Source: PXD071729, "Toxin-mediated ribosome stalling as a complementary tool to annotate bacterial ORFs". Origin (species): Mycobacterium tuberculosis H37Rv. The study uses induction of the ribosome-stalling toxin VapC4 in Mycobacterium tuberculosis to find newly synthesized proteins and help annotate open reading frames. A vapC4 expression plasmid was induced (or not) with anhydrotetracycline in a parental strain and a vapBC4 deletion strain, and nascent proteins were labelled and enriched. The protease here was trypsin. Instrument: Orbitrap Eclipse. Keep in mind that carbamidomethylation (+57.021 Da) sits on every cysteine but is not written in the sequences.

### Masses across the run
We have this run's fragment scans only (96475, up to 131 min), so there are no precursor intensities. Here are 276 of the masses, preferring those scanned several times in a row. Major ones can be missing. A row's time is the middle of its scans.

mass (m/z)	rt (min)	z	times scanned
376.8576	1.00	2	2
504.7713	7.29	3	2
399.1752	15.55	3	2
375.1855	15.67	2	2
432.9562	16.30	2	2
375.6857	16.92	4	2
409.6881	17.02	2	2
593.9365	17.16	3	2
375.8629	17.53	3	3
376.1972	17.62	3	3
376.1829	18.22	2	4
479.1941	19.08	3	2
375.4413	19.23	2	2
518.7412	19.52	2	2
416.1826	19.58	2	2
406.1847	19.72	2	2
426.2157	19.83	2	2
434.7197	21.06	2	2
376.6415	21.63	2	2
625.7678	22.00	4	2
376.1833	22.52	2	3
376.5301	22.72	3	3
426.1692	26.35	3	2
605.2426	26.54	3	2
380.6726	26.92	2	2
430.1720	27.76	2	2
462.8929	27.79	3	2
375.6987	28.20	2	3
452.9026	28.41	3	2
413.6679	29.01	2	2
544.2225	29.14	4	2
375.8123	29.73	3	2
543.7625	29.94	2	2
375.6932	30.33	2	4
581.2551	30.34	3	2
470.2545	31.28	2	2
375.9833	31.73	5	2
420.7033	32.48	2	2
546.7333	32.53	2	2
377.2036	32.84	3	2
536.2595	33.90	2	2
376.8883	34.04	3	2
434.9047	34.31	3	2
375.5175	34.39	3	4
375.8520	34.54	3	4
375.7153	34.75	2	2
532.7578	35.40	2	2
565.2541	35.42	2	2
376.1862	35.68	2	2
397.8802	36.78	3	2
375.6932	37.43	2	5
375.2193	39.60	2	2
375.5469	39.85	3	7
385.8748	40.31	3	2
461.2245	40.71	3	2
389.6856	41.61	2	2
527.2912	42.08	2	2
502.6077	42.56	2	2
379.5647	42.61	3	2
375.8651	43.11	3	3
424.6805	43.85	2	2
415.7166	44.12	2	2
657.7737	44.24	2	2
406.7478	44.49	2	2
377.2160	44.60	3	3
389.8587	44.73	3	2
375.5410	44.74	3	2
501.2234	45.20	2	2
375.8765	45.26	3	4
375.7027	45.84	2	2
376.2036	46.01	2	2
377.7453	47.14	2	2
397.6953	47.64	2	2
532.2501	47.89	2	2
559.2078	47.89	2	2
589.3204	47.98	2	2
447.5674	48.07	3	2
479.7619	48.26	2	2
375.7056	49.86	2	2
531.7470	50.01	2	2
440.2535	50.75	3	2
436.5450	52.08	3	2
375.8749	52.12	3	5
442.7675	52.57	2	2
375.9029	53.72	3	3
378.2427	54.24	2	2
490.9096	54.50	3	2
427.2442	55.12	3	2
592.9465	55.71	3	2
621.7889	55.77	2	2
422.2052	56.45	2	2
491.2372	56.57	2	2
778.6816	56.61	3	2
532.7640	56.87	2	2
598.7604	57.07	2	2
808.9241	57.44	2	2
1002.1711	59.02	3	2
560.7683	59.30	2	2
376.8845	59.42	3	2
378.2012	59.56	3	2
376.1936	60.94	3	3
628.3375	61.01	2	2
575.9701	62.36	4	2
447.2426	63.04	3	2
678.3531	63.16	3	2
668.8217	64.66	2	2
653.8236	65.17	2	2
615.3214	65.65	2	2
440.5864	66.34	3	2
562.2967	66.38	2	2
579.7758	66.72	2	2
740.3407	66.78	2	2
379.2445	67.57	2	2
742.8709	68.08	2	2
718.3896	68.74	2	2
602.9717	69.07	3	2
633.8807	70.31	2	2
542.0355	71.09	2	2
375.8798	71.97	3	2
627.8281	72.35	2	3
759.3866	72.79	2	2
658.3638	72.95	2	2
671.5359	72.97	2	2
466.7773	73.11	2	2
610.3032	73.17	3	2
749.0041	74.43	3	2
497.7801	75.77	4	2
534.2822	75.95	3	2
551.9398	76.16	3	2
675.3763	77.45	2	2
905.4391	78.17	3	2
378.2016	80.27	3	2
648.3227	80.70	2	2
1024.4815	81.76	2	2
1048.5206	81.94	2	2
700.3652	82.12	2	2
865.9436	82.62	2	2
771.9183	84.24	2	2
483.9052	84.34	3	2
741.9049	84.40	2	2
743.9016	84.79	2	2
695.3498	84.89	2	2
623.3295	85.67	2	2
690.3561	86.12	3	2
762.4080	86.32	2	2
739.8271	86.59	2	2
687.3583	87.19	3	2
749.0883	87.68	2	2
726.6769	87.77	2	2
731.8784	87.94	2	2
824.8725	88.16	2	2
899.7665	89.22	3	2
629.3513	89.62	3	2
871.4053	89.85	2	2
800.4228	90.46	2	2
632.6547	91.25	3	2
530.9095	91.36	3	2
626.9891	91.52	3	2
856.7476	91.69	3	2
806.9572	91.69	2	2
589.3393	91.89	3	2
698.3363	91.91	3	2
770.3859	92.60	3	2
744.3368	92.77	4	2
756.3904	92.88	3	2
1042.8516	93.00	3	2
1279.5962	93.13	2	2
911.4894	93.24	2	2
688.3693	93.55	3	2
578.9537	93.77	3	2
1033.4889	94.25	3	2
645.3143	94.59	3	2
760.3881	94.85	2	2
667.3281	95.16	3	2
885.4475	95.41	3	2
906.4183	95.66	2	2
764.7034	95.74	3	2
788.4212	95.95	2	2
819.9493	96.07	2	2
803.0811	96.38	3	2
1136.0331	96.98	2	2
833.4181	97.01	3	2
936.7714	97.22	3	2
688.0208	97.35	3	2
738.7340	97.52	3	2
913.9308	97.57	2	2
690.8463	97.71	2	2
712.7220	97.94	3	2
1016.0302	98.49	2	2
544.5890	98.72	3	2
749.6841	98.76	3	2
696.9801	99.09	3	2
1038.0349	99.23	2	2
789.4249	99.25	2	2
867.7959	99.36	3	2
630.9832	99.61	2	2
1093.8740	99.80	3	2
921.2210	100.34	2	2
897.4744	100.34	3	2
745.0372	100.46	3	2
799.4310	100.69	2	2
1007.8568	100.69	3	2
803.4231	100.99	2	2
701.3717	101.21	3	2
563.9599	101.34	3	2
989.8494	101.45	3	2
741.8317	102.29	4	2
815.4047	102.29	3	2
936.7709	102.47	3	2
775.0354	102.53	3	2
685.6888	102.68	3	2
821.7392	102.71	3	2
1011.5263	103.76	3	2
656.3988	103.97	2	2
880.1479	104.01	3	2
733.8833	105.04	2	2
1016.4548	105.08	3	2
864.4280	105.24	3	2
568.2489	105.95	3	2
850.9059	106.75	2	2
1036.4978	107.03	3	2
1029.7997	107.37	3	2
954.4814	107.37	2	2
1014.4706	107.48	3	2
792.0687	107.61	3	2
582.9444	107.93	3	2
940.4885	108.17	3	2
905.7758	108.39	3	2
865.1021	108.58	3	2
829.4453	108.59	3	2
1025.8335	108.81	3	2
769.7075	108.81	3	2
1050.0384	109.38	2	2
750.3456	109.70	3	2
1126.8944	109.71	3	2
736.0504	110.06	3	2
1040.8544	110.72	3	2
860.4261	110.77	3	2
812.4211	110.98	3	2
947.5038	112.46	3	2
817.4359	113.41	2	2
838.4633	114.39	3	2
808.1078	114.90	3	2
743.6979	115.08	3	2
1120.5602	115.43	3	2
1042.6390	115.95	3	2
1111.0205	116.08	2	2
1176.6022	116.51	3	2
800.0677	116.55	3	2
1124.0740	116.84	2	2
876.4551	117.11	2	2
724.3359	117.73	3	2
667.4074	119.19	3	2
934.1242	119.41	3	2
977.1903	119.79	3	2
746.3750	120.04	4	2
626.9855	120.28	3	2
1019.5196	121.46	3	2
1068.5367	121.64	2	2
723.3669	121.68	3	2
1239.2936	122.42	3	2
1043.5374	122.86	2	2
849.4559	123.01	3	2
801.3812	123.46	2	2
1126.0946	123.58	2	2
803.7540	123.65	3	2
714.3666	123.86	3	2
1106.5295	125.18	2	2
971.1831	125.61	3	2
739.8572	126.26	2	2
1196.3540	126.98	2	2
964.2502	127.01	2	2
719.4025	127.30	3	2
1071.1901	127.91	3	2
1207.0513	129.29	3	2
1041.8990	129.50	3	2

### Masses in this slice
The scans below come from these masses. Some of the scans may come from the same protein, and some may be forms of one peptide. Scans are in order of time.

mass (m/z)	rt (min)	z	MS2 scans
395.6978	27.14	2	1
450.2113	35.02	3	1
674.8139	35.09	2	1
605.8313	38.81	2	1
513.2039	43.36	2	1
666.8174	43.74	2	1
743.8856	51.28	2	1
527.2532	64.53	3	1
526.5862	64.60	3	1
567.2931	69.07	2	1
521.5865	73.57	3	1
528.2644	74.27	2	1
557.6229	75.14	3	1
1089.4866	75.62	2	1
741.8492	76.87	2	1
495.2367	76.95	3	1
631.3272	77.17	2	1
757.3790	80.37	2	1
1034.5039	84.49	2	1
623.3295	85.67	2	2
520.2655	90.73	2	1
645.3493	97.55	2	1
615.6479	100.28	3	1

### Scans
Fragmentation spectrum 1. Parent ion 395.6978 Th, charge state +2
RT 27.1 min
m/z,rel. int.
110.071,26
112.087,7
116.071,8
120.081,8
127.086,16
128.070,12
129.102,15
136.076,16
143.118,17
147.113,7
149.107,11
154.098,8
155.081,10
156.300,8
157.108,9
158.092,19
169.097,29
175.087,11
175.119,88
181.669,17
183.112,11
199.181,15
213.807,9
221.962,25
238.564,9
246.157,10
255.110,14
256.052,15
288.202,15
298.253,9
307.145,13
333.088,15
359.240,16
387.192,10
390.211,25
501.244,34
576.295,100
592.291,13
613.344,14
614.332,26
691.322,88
Ranked matches:
1. VDGCLAR 90%
Annotated peaks: 576.295 is y5 | 175.119 is y1 | 691.322 is y6 | 158.092 is y1-NH3 | 359.240 is y3 | 333.088 is int. DGC | 246.157 is y2 | 157.108 is y1-H2O | 112.087 is imm. R-NH3

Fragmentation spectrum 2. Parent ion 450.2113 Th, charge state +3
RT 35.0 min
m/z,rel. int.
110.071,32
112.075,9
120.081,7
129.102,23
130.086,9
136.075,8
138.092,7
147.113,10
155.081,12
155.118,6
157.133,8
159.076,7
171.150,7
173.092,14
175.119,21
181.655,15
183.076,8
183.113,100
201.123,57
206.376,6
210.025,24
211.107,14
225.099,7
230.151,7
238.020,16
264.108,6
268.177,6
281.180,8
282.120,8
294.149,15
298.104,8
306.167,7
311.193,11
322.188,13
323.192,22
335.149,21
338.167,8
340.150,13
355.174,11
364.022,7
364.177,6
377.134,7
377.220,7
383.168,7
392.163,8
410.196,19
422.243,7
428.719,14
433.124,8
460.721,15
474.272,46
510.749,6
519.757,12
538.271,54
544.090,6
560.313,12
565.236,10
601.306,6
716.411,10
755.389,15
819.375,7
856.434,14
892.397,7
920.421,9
Ranked matches:
1. EVEATGSHPFM(+15.99)K 99%
Annotated peaks: 201.123 is a2 | 538.271 is y4 | 474.272 is y4-CH4SO | 110.071 is imm. H | 129.102 is y1-H2O | 410.196 is y7(2+) | 460.721 is y8(2+) | 294.149 is y2 | 755.389 is y7-CH4SO | 211.107 is b2-H2O | 428.719 is y8-CH4SO(2+) | 856.434 is y8-CH4SO | 340.150 is b3-H2O | 147.113 is y1 | 130.086 is y1-NH3 | 920.421 is y8 | 338.167 is y5(2+) | 282.120 is int. GSH | 392.163 is int. PFM(+15.99) | 306.167 is y5-CH4SO(2+) | 377.220 is y3-CH4SO | 120.081 is imm. F | 819.375 is y7 | 230.151 is y2-CH4SO | 383.168 is int. TGSH | 264.108 is int. GSH-H2O

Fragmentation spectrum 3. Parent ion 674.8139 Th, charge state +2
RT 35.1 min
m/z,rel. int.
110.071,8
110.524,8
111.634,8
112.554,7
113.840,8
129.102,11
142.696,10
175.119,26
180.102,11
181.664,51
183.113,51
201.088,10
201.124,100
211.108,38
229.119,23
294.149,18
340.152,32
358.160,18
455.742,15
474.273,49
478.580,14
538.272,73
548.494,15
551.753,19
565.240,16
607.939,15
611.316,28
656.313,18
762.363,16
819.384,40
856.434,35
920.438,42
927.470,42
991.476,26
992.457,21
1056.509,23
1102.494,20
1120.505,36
Same neutral mass as scan 2, at another charge and at about the same time. The peaks in common include scan 2's y2, y4, y7 and y8.
Ranked matches:
1. EVEATGSHPFM(+15.99)K 99%
Annotated peaks: 201.124 is a2 | 538.272 is y4 | 474.273 is y4-CH4SO | 927.470 is y9-CH4SO | 920.438 is y8 | 819.384 is y7 | 211.108 is b2-H2O | 1120.505 is y10 | 856.434 is y8-CH4SO | 340.152 is b3-H2O | 991.476 is y9 | 1056.509 is y10-CH4SO | 229.119 is b2 | 1102.494 is y10-H2O | 551.753 is y10-H2O(2+) | 358.160 is b3 | 294.149 is y2 | 762.363 is y6 | 129.102 is y1-H2O | 201.088 is int. EA | 110.071 is imm. H

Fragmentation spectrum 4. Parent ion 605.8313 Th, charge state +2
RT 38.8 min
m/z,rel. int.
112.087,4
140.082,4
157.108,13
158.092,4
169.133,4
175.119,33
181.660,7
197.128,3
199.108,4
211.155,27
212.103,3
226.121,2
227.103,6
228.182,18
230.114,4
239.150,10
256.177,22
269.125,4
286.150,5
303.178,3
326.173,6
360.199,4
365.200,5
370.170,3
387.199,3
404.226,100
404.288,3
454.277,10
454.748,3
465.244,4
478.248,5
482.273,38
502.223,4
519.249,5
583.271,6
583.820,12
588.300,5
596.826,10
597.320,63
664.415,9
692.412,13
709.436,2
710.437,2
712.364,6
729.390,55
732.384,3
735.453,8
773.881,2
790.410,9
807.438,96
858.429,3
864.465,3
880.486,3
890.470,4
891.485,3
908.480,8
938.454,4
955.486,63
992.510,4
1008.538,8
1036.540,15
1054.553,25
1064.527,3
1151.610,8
Ranked matches:
1. RVPEPIDTQR 99%
Annotated peaks: 404.226 is y3 | 807.438 is b7 | 955.486 is y8 | 597.320 is parent-NH3(2+) | 729.390 is y6 | 482.273 is b4 | 175.119 is y1 | 1054.553 is y9 | 256.177 is b2 | 228.182 is a2 | 1036.540 is b9 | 157.108 is y1-H2O | 692.412 is b6 | 239.150 is b2-NH3 | 596.826 is parent-H2O(2+) | 454.277 is a4 | 790.410 is b7-NH3 | 664.415 is a6 | 908.480 is b8 | 712.364 is y6-NH3 | 326.173 is int. VPE | 227.103 is int. PE | 478.248 is y8(2+) | 286.150 is y2-NH3 | 519.249 is y4 | 365.200 is y6(2+) | 199.108 is int. PE-CO | 169.133 is int. VP-CO | 890.470 is b8-H2O | 158.092 is y1-NH3 | 938.454 is y8-NH3 | 465.244 is b4-NH3 | 112.087 is imm. R-NH3 | 502.223 is y4-NH3 | 230.114 is int. TQ | 197.128 is int. VP | 858.429 is y7 | 454.748 is b8(2+) | 303.178 is y2 | 212.103 is int. TQ-H2O | 387.199 is y3-NH3 | 880.486 is a8

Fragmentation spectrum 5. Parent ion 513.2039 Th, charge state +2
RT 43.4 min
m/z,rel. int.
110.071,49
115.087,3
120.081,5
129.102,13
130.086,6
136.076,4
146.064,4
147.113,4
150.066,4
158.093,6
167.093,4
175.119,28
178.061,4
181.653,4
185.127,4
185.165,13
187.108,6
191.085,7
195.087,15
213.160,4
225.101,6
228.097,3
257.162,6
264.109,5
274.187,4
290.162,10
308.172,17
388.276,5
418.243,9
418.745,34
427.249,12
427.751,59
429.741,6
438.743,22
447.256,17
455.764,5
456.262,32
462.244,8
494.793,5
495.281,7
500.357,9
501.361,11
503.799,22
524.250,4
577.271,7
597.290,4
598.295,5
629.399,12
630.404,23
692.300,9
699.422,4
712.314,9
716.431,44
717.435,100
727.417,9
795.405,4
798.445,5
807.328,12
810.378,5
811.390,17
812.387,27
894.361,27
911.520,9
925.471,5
Ranked matches:
1. MSDDDWTR 90%
Annotated peaks: 175.119 is y1 | 894.361 is y7 | 807.328 is y6 | 692.300 is y5 | 462.244 is y3 | 191.085 is a2 | 577.271 is y4 | 158.093 is y1-NH3
Further peaks fit a co-eluting peptide: LGHSEIIVR/2 at m/z 512.30, with 274.187 is y2 | 308.172 is b3 | 500.357 is y4 | 524.250 is b5 | 629.399 is y5 | 716.431 is y6

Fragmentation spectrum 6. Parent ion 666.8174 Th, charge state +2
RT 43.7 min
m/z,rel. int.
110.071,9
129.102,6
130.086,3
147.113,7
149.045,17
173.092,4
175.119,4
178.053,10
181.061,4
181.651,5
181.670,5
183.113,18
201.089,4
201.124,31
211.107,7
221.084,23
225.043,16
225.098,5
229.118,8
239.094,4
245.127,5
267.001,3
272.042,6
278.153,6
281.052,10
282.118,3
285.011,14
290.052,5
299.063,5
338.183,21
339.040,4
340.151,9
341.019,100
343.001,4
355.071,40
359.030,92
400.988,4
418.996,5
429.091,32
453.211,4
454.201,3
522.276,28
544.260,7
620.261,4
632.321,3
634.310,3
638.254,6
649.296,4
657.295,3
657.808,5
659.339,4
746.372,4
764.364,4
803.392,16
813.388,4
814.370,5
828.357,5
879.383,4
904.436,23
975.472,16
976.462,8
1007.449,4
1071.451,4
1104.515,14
Compared with scan 2, the neutral mass is about 15.99 Da lighter. Recurring here: that scan's y1. Moved by the same mass: scan 2's y2 to 278.153, y4 to 522.276, y7 to 803.392, y8 to 904.436.
Ranked matches:
1. EVEATGSHPFMK 99%
Annotated peaks: 201.124 is a2 | 522.276 is y4 | 904.436 is y8 | 803.392 is y7 | 975.472 is y9 | 1104.515 is y10 | 340.151 is b3-H2O | 110.071 is imm. H | 229.118 is b2 | 147.113 is y1 | 211.107 is b2-H2O | 278.153 is y2 | 129.102 is y1-H2O | 657.808 is parent-H2O(2+) | 659.339 is y5 | 746.372 is y6 | 130.086 is y1-NH3 | 282.118 is int. GSH

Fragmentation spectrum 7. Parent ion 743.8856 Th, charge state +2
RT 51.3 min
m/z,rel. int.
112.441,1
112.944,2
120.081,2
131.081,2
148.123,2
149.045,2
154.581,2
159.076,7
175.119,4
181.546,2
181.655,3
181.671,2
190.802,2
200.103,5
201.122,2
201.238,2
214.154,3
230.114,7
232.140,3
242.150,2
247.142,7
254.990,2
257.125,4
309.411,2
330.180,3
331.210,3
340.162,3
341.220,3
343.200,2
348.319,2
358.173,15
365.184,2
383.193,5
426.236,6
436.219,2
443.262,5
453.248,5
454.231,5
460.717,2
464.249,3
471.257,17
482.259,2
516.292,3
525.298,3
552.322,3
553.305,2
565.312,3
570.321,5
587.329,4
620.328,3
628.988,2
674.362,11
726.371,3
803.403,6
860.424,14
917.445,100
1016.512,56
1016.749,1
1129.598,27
Ranked matches:
1. TGAQLVGGESAANVGR 99%
Annotated peaks: 917.445 is y10 | 1016.512 is y11 | 1129.598 is y12 | 471.257 is b5 | 358.173 is b4 | 860.424 is y9 | 674.362 is y7 | 230.114 is b3 | 159.076 is b2 | 803.403 is y8 | 453.248 is b5-H2O | 443.262 is a5 | 200.103 is int. AQ | 570.321 is b6 | 454.231 is b5-NH3 | 587.329 is y6 | 175.119 is y1 | 257.125 is int. GAQ | 516.292 is y5 | 552.322 is b6-H2O | 232.140 is y2 | 330.180 is a4 | 340.162 is b4-H2O | 620.328 is y13-H2O(2+) | 331.210 is y3 | 214.154 is int. QL-CO | 341.220 is int. QLV | 553.305 is b6-NH3 | 242.150 is int. QL | 131.081 is a2

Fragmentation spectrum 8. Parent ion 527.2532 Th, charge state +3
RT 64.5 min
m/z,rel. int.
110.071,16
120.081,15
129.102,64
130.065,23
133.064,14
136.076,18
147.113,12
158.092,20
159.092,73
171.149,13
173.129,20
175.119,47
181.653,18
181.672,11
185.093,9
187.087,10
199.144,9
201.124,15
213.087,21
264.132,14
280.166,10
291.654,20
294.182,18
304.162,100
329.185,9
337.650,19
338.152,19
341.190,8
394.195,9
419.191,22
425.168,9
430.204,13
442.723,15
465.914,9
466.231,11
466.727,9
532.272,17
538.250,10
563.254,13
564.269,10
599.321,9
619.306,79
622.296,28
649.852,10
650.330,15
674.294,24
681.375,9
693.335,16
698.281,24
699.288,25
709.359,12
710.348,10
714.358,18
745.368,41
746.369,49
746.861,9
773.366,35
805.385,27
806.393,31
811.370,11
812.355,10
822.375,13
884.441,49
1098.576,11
Ranked matches:
1. SGERPM(+15.99)VWSLDER with an M+2 precursor 99%
Annotated peaks: 304.162 is y2 | 619.306 is y5 | 159.092 is imm. W | 746.369 is a7 isotope | 175.119 is y1 | 745.368 is a7 | 773.366 is b7 | 806.393 is y6 isotope | 805.385 is y6 | 674.294 is b6 | 419.191 is y3 | 158.092 is y1-NH3 | 338.152 is b6(2+) isotope | 337.650 is b6(2+) | 532.272 is y4 | 264.132 is b5(2+) | 430.204 is b4 | 709.359 is b7-CH4SO | 394.195 is y6-H2O(2+)

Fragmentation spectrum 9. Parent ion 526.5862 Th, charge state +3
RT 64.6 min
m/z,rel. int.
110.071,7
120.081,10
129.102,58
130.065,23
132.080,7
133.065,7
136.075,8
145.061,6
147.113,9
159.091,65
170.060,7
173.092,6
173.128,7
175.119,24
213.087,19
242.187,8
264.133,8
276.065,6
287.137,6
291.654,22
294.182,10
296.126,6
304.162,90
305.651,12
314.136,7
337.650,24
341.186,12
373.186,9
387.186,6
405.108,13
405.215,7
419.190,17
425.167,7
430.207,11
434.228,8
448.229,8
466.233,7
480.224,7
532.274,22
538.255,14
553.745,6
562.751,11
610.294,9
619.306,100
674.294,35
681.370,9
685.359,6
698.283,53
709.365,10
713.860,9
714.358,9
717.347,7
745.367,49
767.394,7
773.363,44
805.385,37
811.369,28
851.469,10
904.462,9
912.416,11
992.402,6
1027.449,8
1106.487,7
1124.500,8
Ranked matches:
1. SGERPM(+15.99)VWSLDER 99%
Annotated peaks: 619.306 is y5 | 304.162 is y2 | 159.091 is imm. W | 745.367 is a7 | 773.363 is b7 | 805.385 is y6 | 674.294 is b6 | 337.650 is b6(2+) | 175.119 is y1 | 532.274 is y4 | 419.190 is y3 | 430.207 is b4 | 709.365 is b7-CH4SO | 373.186 is int. VWS | 610.294 is b6-CH4SO | 904.462 is y7 | 264.133 is b5(2+) | 480.224 is b8(2+) | 717.347 is y11(2+) | 145.061 is b2 | 387.186 is b7(2+) | 287.137 is y2-NH3

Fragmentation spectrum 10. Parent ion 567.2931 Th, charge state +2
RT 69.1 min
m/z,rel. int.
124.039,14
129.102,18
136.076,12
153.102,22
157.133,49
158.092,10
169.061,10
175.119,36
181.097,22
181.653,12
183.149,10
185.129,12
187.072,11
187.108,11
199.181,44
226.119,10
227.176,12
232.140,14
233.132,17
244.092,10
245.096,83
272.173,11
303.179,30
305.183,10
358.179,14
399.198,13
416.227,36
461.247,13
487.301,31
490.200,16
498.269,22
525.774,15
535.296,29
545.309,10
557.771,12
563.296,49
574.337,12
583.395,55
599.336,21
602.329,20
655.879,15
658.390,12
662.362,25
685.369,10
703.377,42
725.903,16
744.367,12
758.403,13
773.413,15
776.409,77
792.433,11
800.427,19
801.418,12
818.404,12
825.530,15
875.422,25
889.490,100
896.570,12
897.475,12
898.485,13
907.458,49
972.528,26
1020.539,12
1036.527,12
Ranked matches:
1. PM(+15.99)INVFPSGR 99%
Annotated peaks: 889.490 is y8 | 245.096 is b2 | 776.409 is y7 | 563.296 is y5 | 416.227 is y4 | 175.119 is y1 | 535.296 is parent-CH4SO(2+) | 972.528 is y9-CH4SO | 662.362 is y6 | 181.097 is b2-CH4SO | 232.140 is y2 | 358.179 is b3 | 399.198 is y4-NH3 | 758.403 is y7-H2O | 1036.527 is y9 | 158.092 is y1-NH3

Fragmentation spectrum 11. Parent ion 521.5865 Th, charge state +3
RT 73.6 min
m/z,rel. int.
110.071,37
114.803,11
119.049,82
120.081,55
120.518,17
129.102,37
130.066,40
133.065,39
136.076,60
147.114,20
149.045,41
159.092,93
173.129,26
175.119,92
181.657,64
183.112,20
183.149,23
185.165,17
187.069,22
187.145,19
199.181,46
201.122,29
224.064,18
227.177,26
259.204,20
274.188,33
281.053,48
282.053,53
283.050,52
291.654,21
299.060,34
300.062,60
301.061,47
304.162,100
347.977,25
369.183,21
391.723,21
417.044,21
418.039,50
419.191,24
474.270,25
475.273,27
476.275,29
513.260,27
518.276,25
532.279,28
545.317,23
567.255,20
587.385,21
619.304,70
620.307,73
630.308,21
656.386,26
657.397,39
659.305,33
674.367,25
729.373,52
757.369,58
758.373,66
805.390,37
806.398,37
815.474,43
Ranked matches:
1. SGERPMVWSLDER with an M+1 precursor 99%
Annotated peaks: 304.162 is y2 | 159.092 is imm. W | 175.119 is y1 | 620.307 is y5 isotope | 619.304 is y5 | 758.373 is b7 isotope | 757.369 is b7 | 729.373 is a7 | 806.398 is y6 isotope | 805.390 is y6 | 532.279 is y4 | 419.191 is y3

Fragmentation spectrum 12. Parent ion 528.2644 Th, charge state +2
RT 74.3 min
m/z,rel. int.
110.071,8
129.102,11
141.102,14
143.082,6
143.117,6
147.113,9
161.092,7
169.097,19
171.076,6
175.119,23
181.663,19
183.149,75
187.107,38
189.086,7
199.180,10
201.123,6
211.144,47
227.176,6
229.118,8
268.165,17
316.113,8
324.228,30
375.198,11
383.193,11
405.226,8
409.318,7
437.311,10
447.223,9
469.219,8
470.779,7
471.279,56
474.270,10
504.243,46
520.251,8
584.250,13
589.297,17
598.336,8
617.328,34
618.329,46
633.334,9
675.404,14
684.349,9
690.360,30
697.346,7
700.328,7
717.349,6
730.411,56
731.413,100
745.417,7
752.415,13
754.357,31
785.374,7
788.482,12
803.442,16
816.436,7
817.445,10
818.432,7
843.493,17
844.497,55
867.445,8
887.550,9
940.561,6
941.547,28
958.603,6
Ranked matches:
1. STLGLDFM(+15.99)R 90%
Annotated peaks: 754.357 is y6 | 690.360 is y6-CH4SO | 175.119 is y1 | 803.442 is y7-CH4SO | 584.250 is y4 | 633.334 is y5-CH4SO | 469.219 is y3 | 867.445 is y7 | 520.251 is y4-CH4SO | 405.226 is y3-CH4SO | 697.346 is y5 | 189.086 is b2 | 161.092 is a2 | 171.076 is b2-H2O
Further peaks fit a co-eluting peptide: IPILIGGGGEK/2 at m/z 527.32, with 147.113 is y1 | 211.144 is b2 | 324.228 is b3 | 437.311 is b4 | 447.223 is y5 | 504.243 is y6 | 617.328 is y7 | 730.411 is y8 | 843.493 is y9

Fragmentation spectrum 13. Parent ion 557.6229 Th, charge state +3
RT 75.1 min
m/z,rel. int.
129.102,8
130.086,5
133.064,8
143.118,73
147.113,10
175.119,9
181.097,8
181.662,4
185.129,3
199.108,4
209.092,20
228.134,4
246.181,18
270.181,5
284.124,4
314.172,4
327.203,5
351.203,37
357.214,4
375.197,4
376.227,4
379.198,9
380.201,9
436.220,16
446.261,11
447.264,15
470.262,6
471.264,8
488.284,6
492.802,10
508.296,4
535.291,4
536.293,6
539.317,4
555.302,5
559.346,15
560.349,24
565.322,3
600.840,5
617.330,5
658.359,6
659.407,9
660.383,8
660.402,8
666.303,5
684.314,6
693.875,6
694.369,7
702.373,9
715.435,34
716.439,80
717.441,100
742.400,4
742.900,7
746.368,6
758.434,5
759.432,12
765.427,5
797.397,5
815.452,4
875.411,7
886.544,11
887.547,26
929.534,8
Ranked matches:
1. GEPADAVTVAAELDRR with an M+1 precursor 85%
2. anything else 15%
Annotated peaks: 175.119 is y1 | 929.534 is y8 | 742.900 is y14(2+) isotope | 693.875 is y13(2+) | 658.359 is y12(2+) | 600.840 is y11(2+) | 742.400 is y14(2+) | 284.124 is b3 | 565.322 is y10(2+)

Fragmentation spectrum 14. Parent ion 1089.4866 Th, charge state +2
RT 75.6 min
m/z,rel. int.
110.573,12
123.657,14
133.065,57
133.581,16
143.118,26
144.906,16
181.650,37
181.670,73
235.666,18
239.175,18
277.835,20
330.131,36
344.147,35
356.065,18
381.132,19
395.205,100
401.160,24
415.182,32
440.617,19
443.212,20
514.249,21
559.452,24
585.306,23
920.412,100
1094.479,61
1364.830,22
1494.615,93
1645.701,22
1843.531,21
Ranked matches:
1. AVVDDLAPGMDSSPPSEDYGR 60%
2. anything else 40%
Annotated peaks: 920.412 is y8 | 395.205 is y3 | 1494.615 is y14 | 1094.479 is y10 | 330.131 is int. VDD | 344.147 is int. DDL | 415.182 is int. DDLA | 143.118 is a2 | 443.212 is int. VDDL

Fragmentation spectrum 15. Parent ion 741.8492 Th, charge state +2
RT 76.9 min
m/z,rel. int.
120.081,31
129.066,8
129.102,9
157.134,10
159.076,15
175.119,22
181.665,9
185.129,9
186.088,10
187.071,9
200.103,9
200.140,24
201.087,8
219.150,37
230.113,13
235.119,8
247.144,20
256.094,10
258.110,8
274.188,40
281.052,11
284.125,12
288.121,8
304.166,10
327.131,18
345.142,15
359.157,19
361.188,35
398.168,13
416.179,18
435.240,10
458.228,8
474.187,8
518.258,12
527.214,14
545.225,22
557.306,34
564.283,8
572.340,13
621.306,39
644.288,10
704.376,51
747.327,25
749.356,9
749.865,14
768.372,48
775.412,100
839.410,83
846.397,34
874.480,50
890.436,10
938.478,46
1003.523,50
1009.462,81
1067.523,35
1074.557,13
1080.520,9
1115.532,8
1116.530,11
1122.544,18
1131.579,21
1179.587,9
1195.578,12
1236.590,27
Ranked matches:
1. ADTGAEVAFGELM(+15.99)R 99%
Annotated peaks: 775.412 is y7-CH4SO | 839.410 is y7 | 704.376 is y6-CH4SO | 874.480 is y8-CH4SO | 1003.523 is y9-CH4SO | 768.372 is y6 | 938.478 is y8 | 621.306 is y5 | 1067.523 is y9 | 557.306 is y5-CH4SO | 120.081 is imm. F | 175.119 is y1 | 545.225 is b6 | 1131.579 is y11-CH4SO | 359.157 is int. TGAE | 416.179 is b5 | 327.131 is b4-H2O | 345.142 is b4 | 159.076 is a2 | 527.214 is b6-H2O | 398.168 is b5-H2O | 230.113 is int. TGA | 1074.557 is y10-CH4SO | 1195.578 is y11 | 435.240 is y3 | 644.288 is b7 | 187.071 is b2 | 258.110 is int. GAE | 288.121 is b3 | 564.283 is y4

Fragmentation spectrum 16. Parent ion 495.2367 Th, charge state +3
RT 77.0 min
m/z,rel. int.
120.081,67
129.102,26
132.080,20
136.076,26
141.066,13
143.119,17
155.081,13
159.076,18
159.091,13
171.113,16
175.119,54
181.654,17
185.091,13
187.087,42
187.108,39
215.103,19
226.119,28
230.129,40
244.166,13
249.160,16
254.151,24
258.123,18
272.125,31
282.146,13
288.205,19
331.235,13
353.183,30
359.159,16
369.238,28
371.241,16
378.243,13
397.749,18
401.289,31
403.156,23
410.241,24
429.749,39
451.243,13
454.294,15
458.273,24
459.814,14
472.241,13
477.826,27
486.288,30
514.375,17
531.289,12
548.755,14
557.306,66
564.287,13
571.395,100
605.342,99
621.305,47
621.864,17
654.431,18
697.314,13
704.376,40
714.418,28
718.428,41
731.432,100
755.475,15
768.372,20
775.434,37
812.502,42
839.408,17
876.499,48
Ranked matches:
1. ADTGAEVAFGELM(+15.99)R with an M+1 precursor 85%
2. anything else 15%
Annotated peaks: 120.081 is imm. F | 557.306 is y5-CH4SO | 175.119 is y1 | 621.305 is y5 | 704.376 is y6-CH4SO | 768.372 is y6 | 159.076 is a2 | 839.408 is y7 | 371.241 is y3-CH4SO | 697.314 is b8-H2O | 564.287 is y4

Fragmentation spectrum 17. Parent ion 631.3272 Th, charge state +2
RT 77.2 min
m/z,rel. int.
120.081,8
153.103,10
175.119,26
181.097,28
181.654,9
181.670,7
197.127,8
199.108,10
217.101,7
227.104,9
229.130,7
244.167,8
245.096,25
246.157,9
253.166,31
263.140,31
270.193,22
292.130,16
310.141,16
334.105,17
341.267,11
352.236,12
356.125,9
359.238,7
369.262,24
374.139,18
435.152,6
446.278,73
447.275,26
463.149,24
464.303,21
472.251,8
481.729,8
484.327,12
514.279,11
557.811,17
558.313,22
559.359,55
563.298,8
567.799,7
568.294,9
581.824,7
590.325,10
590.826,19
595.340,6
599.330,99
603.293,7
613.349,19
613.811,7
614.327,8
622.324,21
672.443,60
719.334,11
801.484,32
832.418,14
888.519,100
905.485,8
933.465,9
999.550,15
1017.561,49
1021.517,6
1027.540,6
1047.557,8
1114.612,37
Ranked matches:
1. M(+15.99)PESELISLAR 99%
Annotated peaks: 888.519 is y8 | 599.330 is parent-CH4SO(2+) | 446.278 is y4 | 672.443 is y6 | 559.359 is y5 | 1017.561 is y9 | 1114.612 is y10 | 801.484 is y7 | 181.097 is b2-CH4SO | 175.119 is y1 | 245.096 is b2 | 558.313 is y10(2+) isotope | 622.324 is parent-H2O(2+) | 374.139 is b3 | 557.811 is y10(2+) | 310.141 is b3-CH4SO | 999.550 is y9-H2O | 199.108 is int. PE-CO | 227.104 is int. PE | 356.125 is b3-H2O | 246.157 is y2 | 359.238 is y3 | 229.130 is y2-NH3 | 217.101 is a2

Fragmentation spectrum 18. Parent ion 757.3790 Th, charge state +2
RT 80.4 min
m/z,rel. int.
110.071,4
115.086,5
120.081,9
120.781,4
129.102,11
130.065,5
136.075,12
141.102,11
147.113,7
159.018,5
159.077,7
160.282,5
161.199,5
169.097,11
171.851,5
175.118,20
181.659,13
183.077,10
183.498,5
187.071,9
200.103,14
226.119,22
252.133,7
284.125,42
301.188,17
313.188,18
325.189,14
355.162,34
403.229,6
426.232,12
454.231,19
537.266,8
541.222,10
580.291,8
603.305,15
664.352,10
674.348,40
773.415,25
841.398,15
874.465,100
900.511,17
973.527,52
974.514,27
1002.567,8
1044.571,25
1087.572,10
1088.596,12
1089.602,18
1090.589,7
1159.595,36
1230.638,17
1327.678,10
Ranked matches:
1. GEPADAVTVAAELDR 99%
Annotated peaks: 874.465 is y8 | 973.527 is y9 | 284.125 is b3 | 674.348 is y6 | 1159.595 is y11 | 355.162 is b4 | 773.415 is y7 | 1044.571 is y10 | 175.118 is y1 | 454.231 is int. PADAV | 1230.638 is y12 | 603.305 is y5 | 169.097 is int. PA | 141.102 is int. PA-CO | 664.352 is y13(2+) | 1327.678 is y13 | 541.222 is b6 | 187.071 is b2 | 580.291 is y11(2+) | 159.077 is a2 | 403.229 is y3

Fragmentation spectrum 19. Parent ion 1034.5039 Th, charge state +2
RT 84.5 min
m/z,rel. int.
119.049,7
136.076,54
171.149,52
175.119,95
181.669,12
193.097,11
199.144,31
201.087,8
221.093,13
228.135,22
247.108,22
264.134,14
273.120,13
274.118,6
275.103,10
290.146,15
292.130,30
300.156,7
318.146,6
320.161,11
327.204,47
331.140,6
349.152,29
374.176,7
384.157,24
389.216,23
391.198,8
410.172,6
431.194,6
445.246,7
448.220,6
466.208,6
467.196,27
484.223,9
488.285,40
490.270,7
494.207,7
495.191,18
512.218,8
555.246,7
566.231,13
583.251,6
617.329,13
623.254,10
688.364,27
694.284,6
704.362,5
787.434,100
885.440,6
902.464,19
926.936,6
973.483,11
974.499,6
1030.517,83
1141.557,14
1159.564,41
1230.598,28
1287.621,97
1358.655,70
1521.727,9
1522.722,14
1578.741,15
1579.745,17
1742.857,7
Ranked matches:
1. VVQYGYAGAEGADVAEVVDR 99%
Annotated peaks: 787.434 is y7 | 1287.621 is y13 | 175.119 is y1 | 1030.517 is y10 | 1358.655 is y14 | 136.076 is imm. Y | 171.149 is a2 | 327.204 is b3 | 1159.564 is y11 | 488.285 is y4 | 199.144 is b2 | 292.130 is int. QY | 349.152 is int. QYG | 1230.598 is y12 | 688.364 is y6 | 384.157 is int. YGY | 389.216 is y3 | 228.135 is int. VQ | 902.464 is y8 | 1579.745 is y16 isotope | 290.146 is y2 | 1578.741 is y16 | 1522.722 is y15 isotope | 264.134 is int. QY-CO | 1141.557 is y11-H2O | 617.329 is y5 | 273.120 is y2-NH3 | 221.093 is int. YG | 193.097 is int. YG-CO | 1521.727 is y15 | 201.087 is int. AE | 391.198 is int. VQY | 512.218 is int. QYGY | 490.270 is b4 | 300.156 is int. VAE | 448.220 is int. VQYG | 885.440 is y8-NH3

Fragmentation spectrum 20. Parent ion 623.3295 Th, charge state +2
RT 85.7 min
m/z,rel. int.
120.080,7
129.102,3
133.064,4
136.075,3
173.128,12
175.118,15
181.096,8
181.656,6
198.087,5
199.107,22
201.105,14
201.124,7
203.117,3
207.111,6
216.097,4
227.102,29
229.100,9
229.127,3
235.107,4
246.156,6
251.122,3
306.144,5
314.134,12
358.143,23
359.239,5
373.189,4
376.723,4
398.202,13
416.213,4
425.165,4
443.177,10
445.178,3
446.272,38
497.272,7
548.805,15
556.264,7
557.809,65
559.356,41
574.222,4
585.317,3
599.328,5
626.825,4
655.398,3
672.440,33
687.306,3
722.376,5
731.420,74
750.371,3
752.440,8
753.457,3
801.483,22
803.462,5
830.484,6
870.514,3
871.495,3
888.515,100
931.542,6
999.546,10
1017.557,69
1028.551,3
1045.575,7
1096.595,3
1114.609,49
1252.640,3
Compared with scan 17, the neutral mass is about 16.00 Da lighter. Shared peaks include that scan's y4, y5, y6, y7, y8, y9, y10 and y10(2+). Moved by the same mass: scan 17's b2 to 229.100, b3 to 358.143.
Ranked matches:
1. MPESELISLAR 99%
Annotated peaks: 888.515 is y8 | 1017.557 is y9 | 557.809 is y10(2+) | 1114.609 is y10 | 559.356 is y5 | 446.272 is y4 | 672.440 is y6 | 227.102 is int. PE | 358.143 is b3 | 801.483 is y7 | 199.107 is int. PE-CO | 175.118 is y1 | 548.805 is y10-H2O(2+) | 201.105 is a2 | 314.134 is int. PES | 999.546 is y9-H2O | 443.177 is int. PESE | 229.100 is b2 | 556.264 is int. PESEL | 246.156 is y2 | 359.239 is y3 | 574.222 is b5 | 687.306 is b6 | 229.127 is y2-NH3 | 871.495 is y8-NH3 | 1096.595 is y10-H2O | 445.178 is b4
Further peaks fit a co-eluting peptide: SLNTVPFQIAR/2 at m/z 623.35, with 201.124 is b2 | 416.213 is b4 | 731.420 is y6 | 830.484 is y7 | 1045.575 is y9

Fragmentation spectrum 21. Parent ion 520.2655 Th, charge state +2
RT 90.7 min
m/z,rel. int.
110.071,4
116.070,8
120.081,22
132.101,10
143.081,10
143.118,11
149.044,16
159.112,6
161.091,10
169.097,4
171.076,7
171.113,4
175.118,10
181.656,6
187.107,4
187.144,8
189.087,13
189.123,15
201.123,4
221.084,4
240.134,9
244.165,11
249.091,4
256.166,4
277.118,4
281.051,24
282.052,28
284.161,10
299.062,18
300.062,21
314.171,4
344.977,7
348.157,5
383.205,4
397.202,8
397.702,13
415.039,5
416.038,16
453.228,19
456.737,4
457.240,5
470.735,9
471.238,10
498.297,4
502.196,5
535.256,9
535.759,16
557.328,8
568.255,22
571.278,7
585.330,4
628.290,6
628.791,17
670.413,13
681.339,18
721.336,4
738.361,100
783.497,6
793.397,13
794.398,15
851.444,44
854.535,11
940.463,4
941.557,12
Against scan 12, this peptide measures about 16.00 Da lighter. Shared peaks include that scan's b2 and y1. Moved by the same mass: that scan's y3 to 453.228, y4 to 568.255, y5 to 681.339, y6 to 738.361, y7 to 851.444.
Ranked matches:
1. STLGLDFMR 99%
Annotated peaks: 738.361 is y6 | 851.444 is y7 | 120.081 is imm. F | 568.255 is y4 | 453.228 is y3 | 681.339 is y5 | 189.087 is b2 | 175.118 is y1 | 284.161 is b3-H2O | 161.091 is a2 | 171.076 is b2-H2O | 721.336 is y6-NH3
Further peaks fit a co-eluting peptide: VSALLEALPK/2 at m/z 520.82, with 187.107 is b2 | 244.165 is y2 | 557.328 is y5 | 670.413 is y6 | 783.497 is y7 | 854.535 is y8

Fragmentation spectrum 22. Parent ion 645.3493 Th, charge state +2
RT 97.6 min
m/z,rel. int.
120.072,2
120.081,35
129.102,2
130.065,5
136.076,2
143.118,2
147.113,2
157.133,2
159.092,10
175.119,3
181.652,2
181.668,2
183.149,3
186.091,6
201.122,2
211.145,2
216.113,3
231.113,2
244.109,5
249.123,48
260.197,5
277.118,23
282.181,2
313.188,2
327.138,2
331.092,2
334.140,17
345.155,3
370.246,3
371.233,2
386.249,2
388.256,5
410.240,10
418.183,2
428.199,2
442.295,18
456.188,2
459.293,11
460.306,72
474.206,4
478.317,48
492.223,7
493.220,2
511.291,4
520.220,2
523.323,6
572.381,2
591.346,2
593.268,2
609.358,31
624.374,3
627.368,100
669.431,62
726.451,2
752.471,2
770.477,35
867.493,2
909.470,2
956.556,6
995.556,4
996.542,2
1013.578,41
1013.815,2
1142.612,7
Ranked matches:
1. FEGWTPLAQLK 99%
Annotated peaks: 669.431 is y6 | 249.123 is a2 | 1013.578 is y9 | 770.477 is y7 | 120.081 is imm. F | 277.118 is b2 | 334.140 is b3 | 459.293 is y4 | 159.092 is imm. W | 410.240 is int. PLAQ | 492.223 is a4 | 1142.612 is y10 | 523.323 is int. PLAQL | 956.556 is y8 | 244.109 is int. GW | 388.256 is y3 | 260.197 is y2 | 370.246 is y3-H2O | 216.113 is int. GW-CO | 183.149 is int. PL-CO | 345.155 is int. GWT | 129.102 is y1-H2O | 752.471 is y7-H2O | 211.145 is int. PL | 282.181 is int. PLA | 572.381 is y5 | 371.233 is y3-NH3 | 520.220 is b4 | 313.188 is int. LAQ | 147.113 is y1

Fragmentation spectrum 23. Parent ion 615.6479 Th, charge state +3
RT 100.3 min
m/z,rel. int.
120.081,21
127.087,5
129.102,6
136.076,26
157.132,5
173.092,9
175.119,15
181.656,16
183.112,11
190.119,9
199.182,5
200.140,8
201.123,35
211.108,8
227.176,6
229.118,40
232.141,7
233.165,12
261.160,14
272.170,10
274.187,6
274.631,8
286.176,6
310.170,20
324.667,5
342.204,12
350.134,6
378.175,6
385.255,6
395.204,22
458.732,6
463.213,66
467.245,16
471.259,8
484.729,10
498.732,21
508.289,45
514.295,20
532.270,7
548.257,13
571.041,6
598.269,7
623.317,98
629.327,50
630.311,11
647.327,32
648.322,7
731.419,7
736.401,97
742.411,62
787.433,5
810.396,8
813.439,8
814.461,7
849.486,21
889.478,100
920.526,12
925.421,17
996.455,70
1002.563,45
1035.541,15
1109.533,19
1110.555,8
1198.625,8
Ranked matches:
1. PAHQNVYDAILDLYGR 99%
Annotated peaks: 623.317 is y5 | 736.401 is y6 | 996.455 is b9 | 463.213 is b8(2+) | 508.289 is y4 | 229.118 is int. LD | 201.123 is int. LD-CO | 647.327 is b6 | 136.076 is imm. Y | 395.204 is y3 | 849.486 is y7 | 498.732 is b9(2+) | 1109.533 is b10 | 925.421 is b8 | 175.119 is y1 | 1035.541 is y9 | 548.257 is b5 | 920.526 is y8 | 342.204 is int. ILD | 274.631 is b5(2+) | 810.396 is b7 | 1198.625 is y10 | 232.141 is y2 | 378.175 is y3-NH3 | 350.134 is int. YDA | 227.176 is int. IL | 199.182 is int. IL-CO

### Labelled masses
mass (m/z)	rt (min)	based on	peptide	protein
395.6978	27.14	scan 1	VDGCLAR	MBL fold metallo-hydrolase (P96859)
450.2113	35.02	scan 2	EVEATGSHPFM(+15.99)K	dnaB
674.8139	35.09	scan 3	EVEATGSHPFM(+15.99)K	dnaB
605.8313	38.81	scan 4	RVPEPIDTQR	dnaB
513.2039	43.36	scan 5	MSDDDWTR	dnaB
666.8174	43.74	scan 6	EVEATGSHPFMK	dnaB
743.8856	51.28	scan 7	TGAQLVGGESAANVGR	MBL fold metallo-hydrolase (P96859)
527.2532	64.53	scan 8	SGERPM(+15.99)VWSLDER with an M+2 precursor	dnaB
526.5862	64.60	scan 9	SGERPM(+15.99)VWSLDER	dnaB
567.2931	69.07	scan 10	PM(+15.99)INVFPSGR	dnaB
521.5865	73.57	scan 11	SGERPMVWSLDER with an M+1 precursor	dnaB
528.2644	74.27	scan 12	STLGLDFM(+15.99)R	dnaB
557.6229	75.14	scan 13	GEPADAVTVAAELDRR with an M+1 precursor	dnaB
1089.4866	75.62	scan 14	AVVDDLAPGMDSSPPSEDYGR (uncertain)	dnaB, if the peptide is right
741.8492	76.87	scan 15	ADTGAEVAFGELM(+15.99)R	dnaB
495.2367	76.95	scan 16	ADTGAEVAFGELM(+15.99)R with an M+1 precursor	dnaB
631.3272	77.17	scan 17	M(+15.99)PESELISLAR	dnaB
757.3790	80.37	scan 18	GEPADAVTVAAELDR	dnaB
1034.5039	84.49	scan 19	VVQYGYAGAEGADVAEVVDR	dnaB
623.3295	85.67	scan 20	MPESELISLAR	dnaB
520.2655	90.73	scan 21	STLGLDFMR	dnaB
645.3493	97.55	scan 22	FEGWTPLAQLK	dnaB
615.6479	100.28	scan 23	PAHQNVYDAILDLYGR	dnaB

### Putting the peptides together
- Scans 1 and 7: 2 peptides of MBL fold metallo-hydrolase (Rv3577, P96859). These scans cover residues 55-61 and 90-105 of its 288 residues.
- Scans 2, 3, 4, 5, 6, 8, 9, 10, 11, 12, 13, 15, 16, 17, 18, 19, 20, 21, 22 and 23: 13 peptides of Replicative DNA helicase DnaB (dnaB, P9WMR3). These scans cover residues 60-91, 139-158, 233-241, 284-291, 410-436, 443-452, 465-487 and 497-517 of its 874 residues. Scan 14 may belong here too.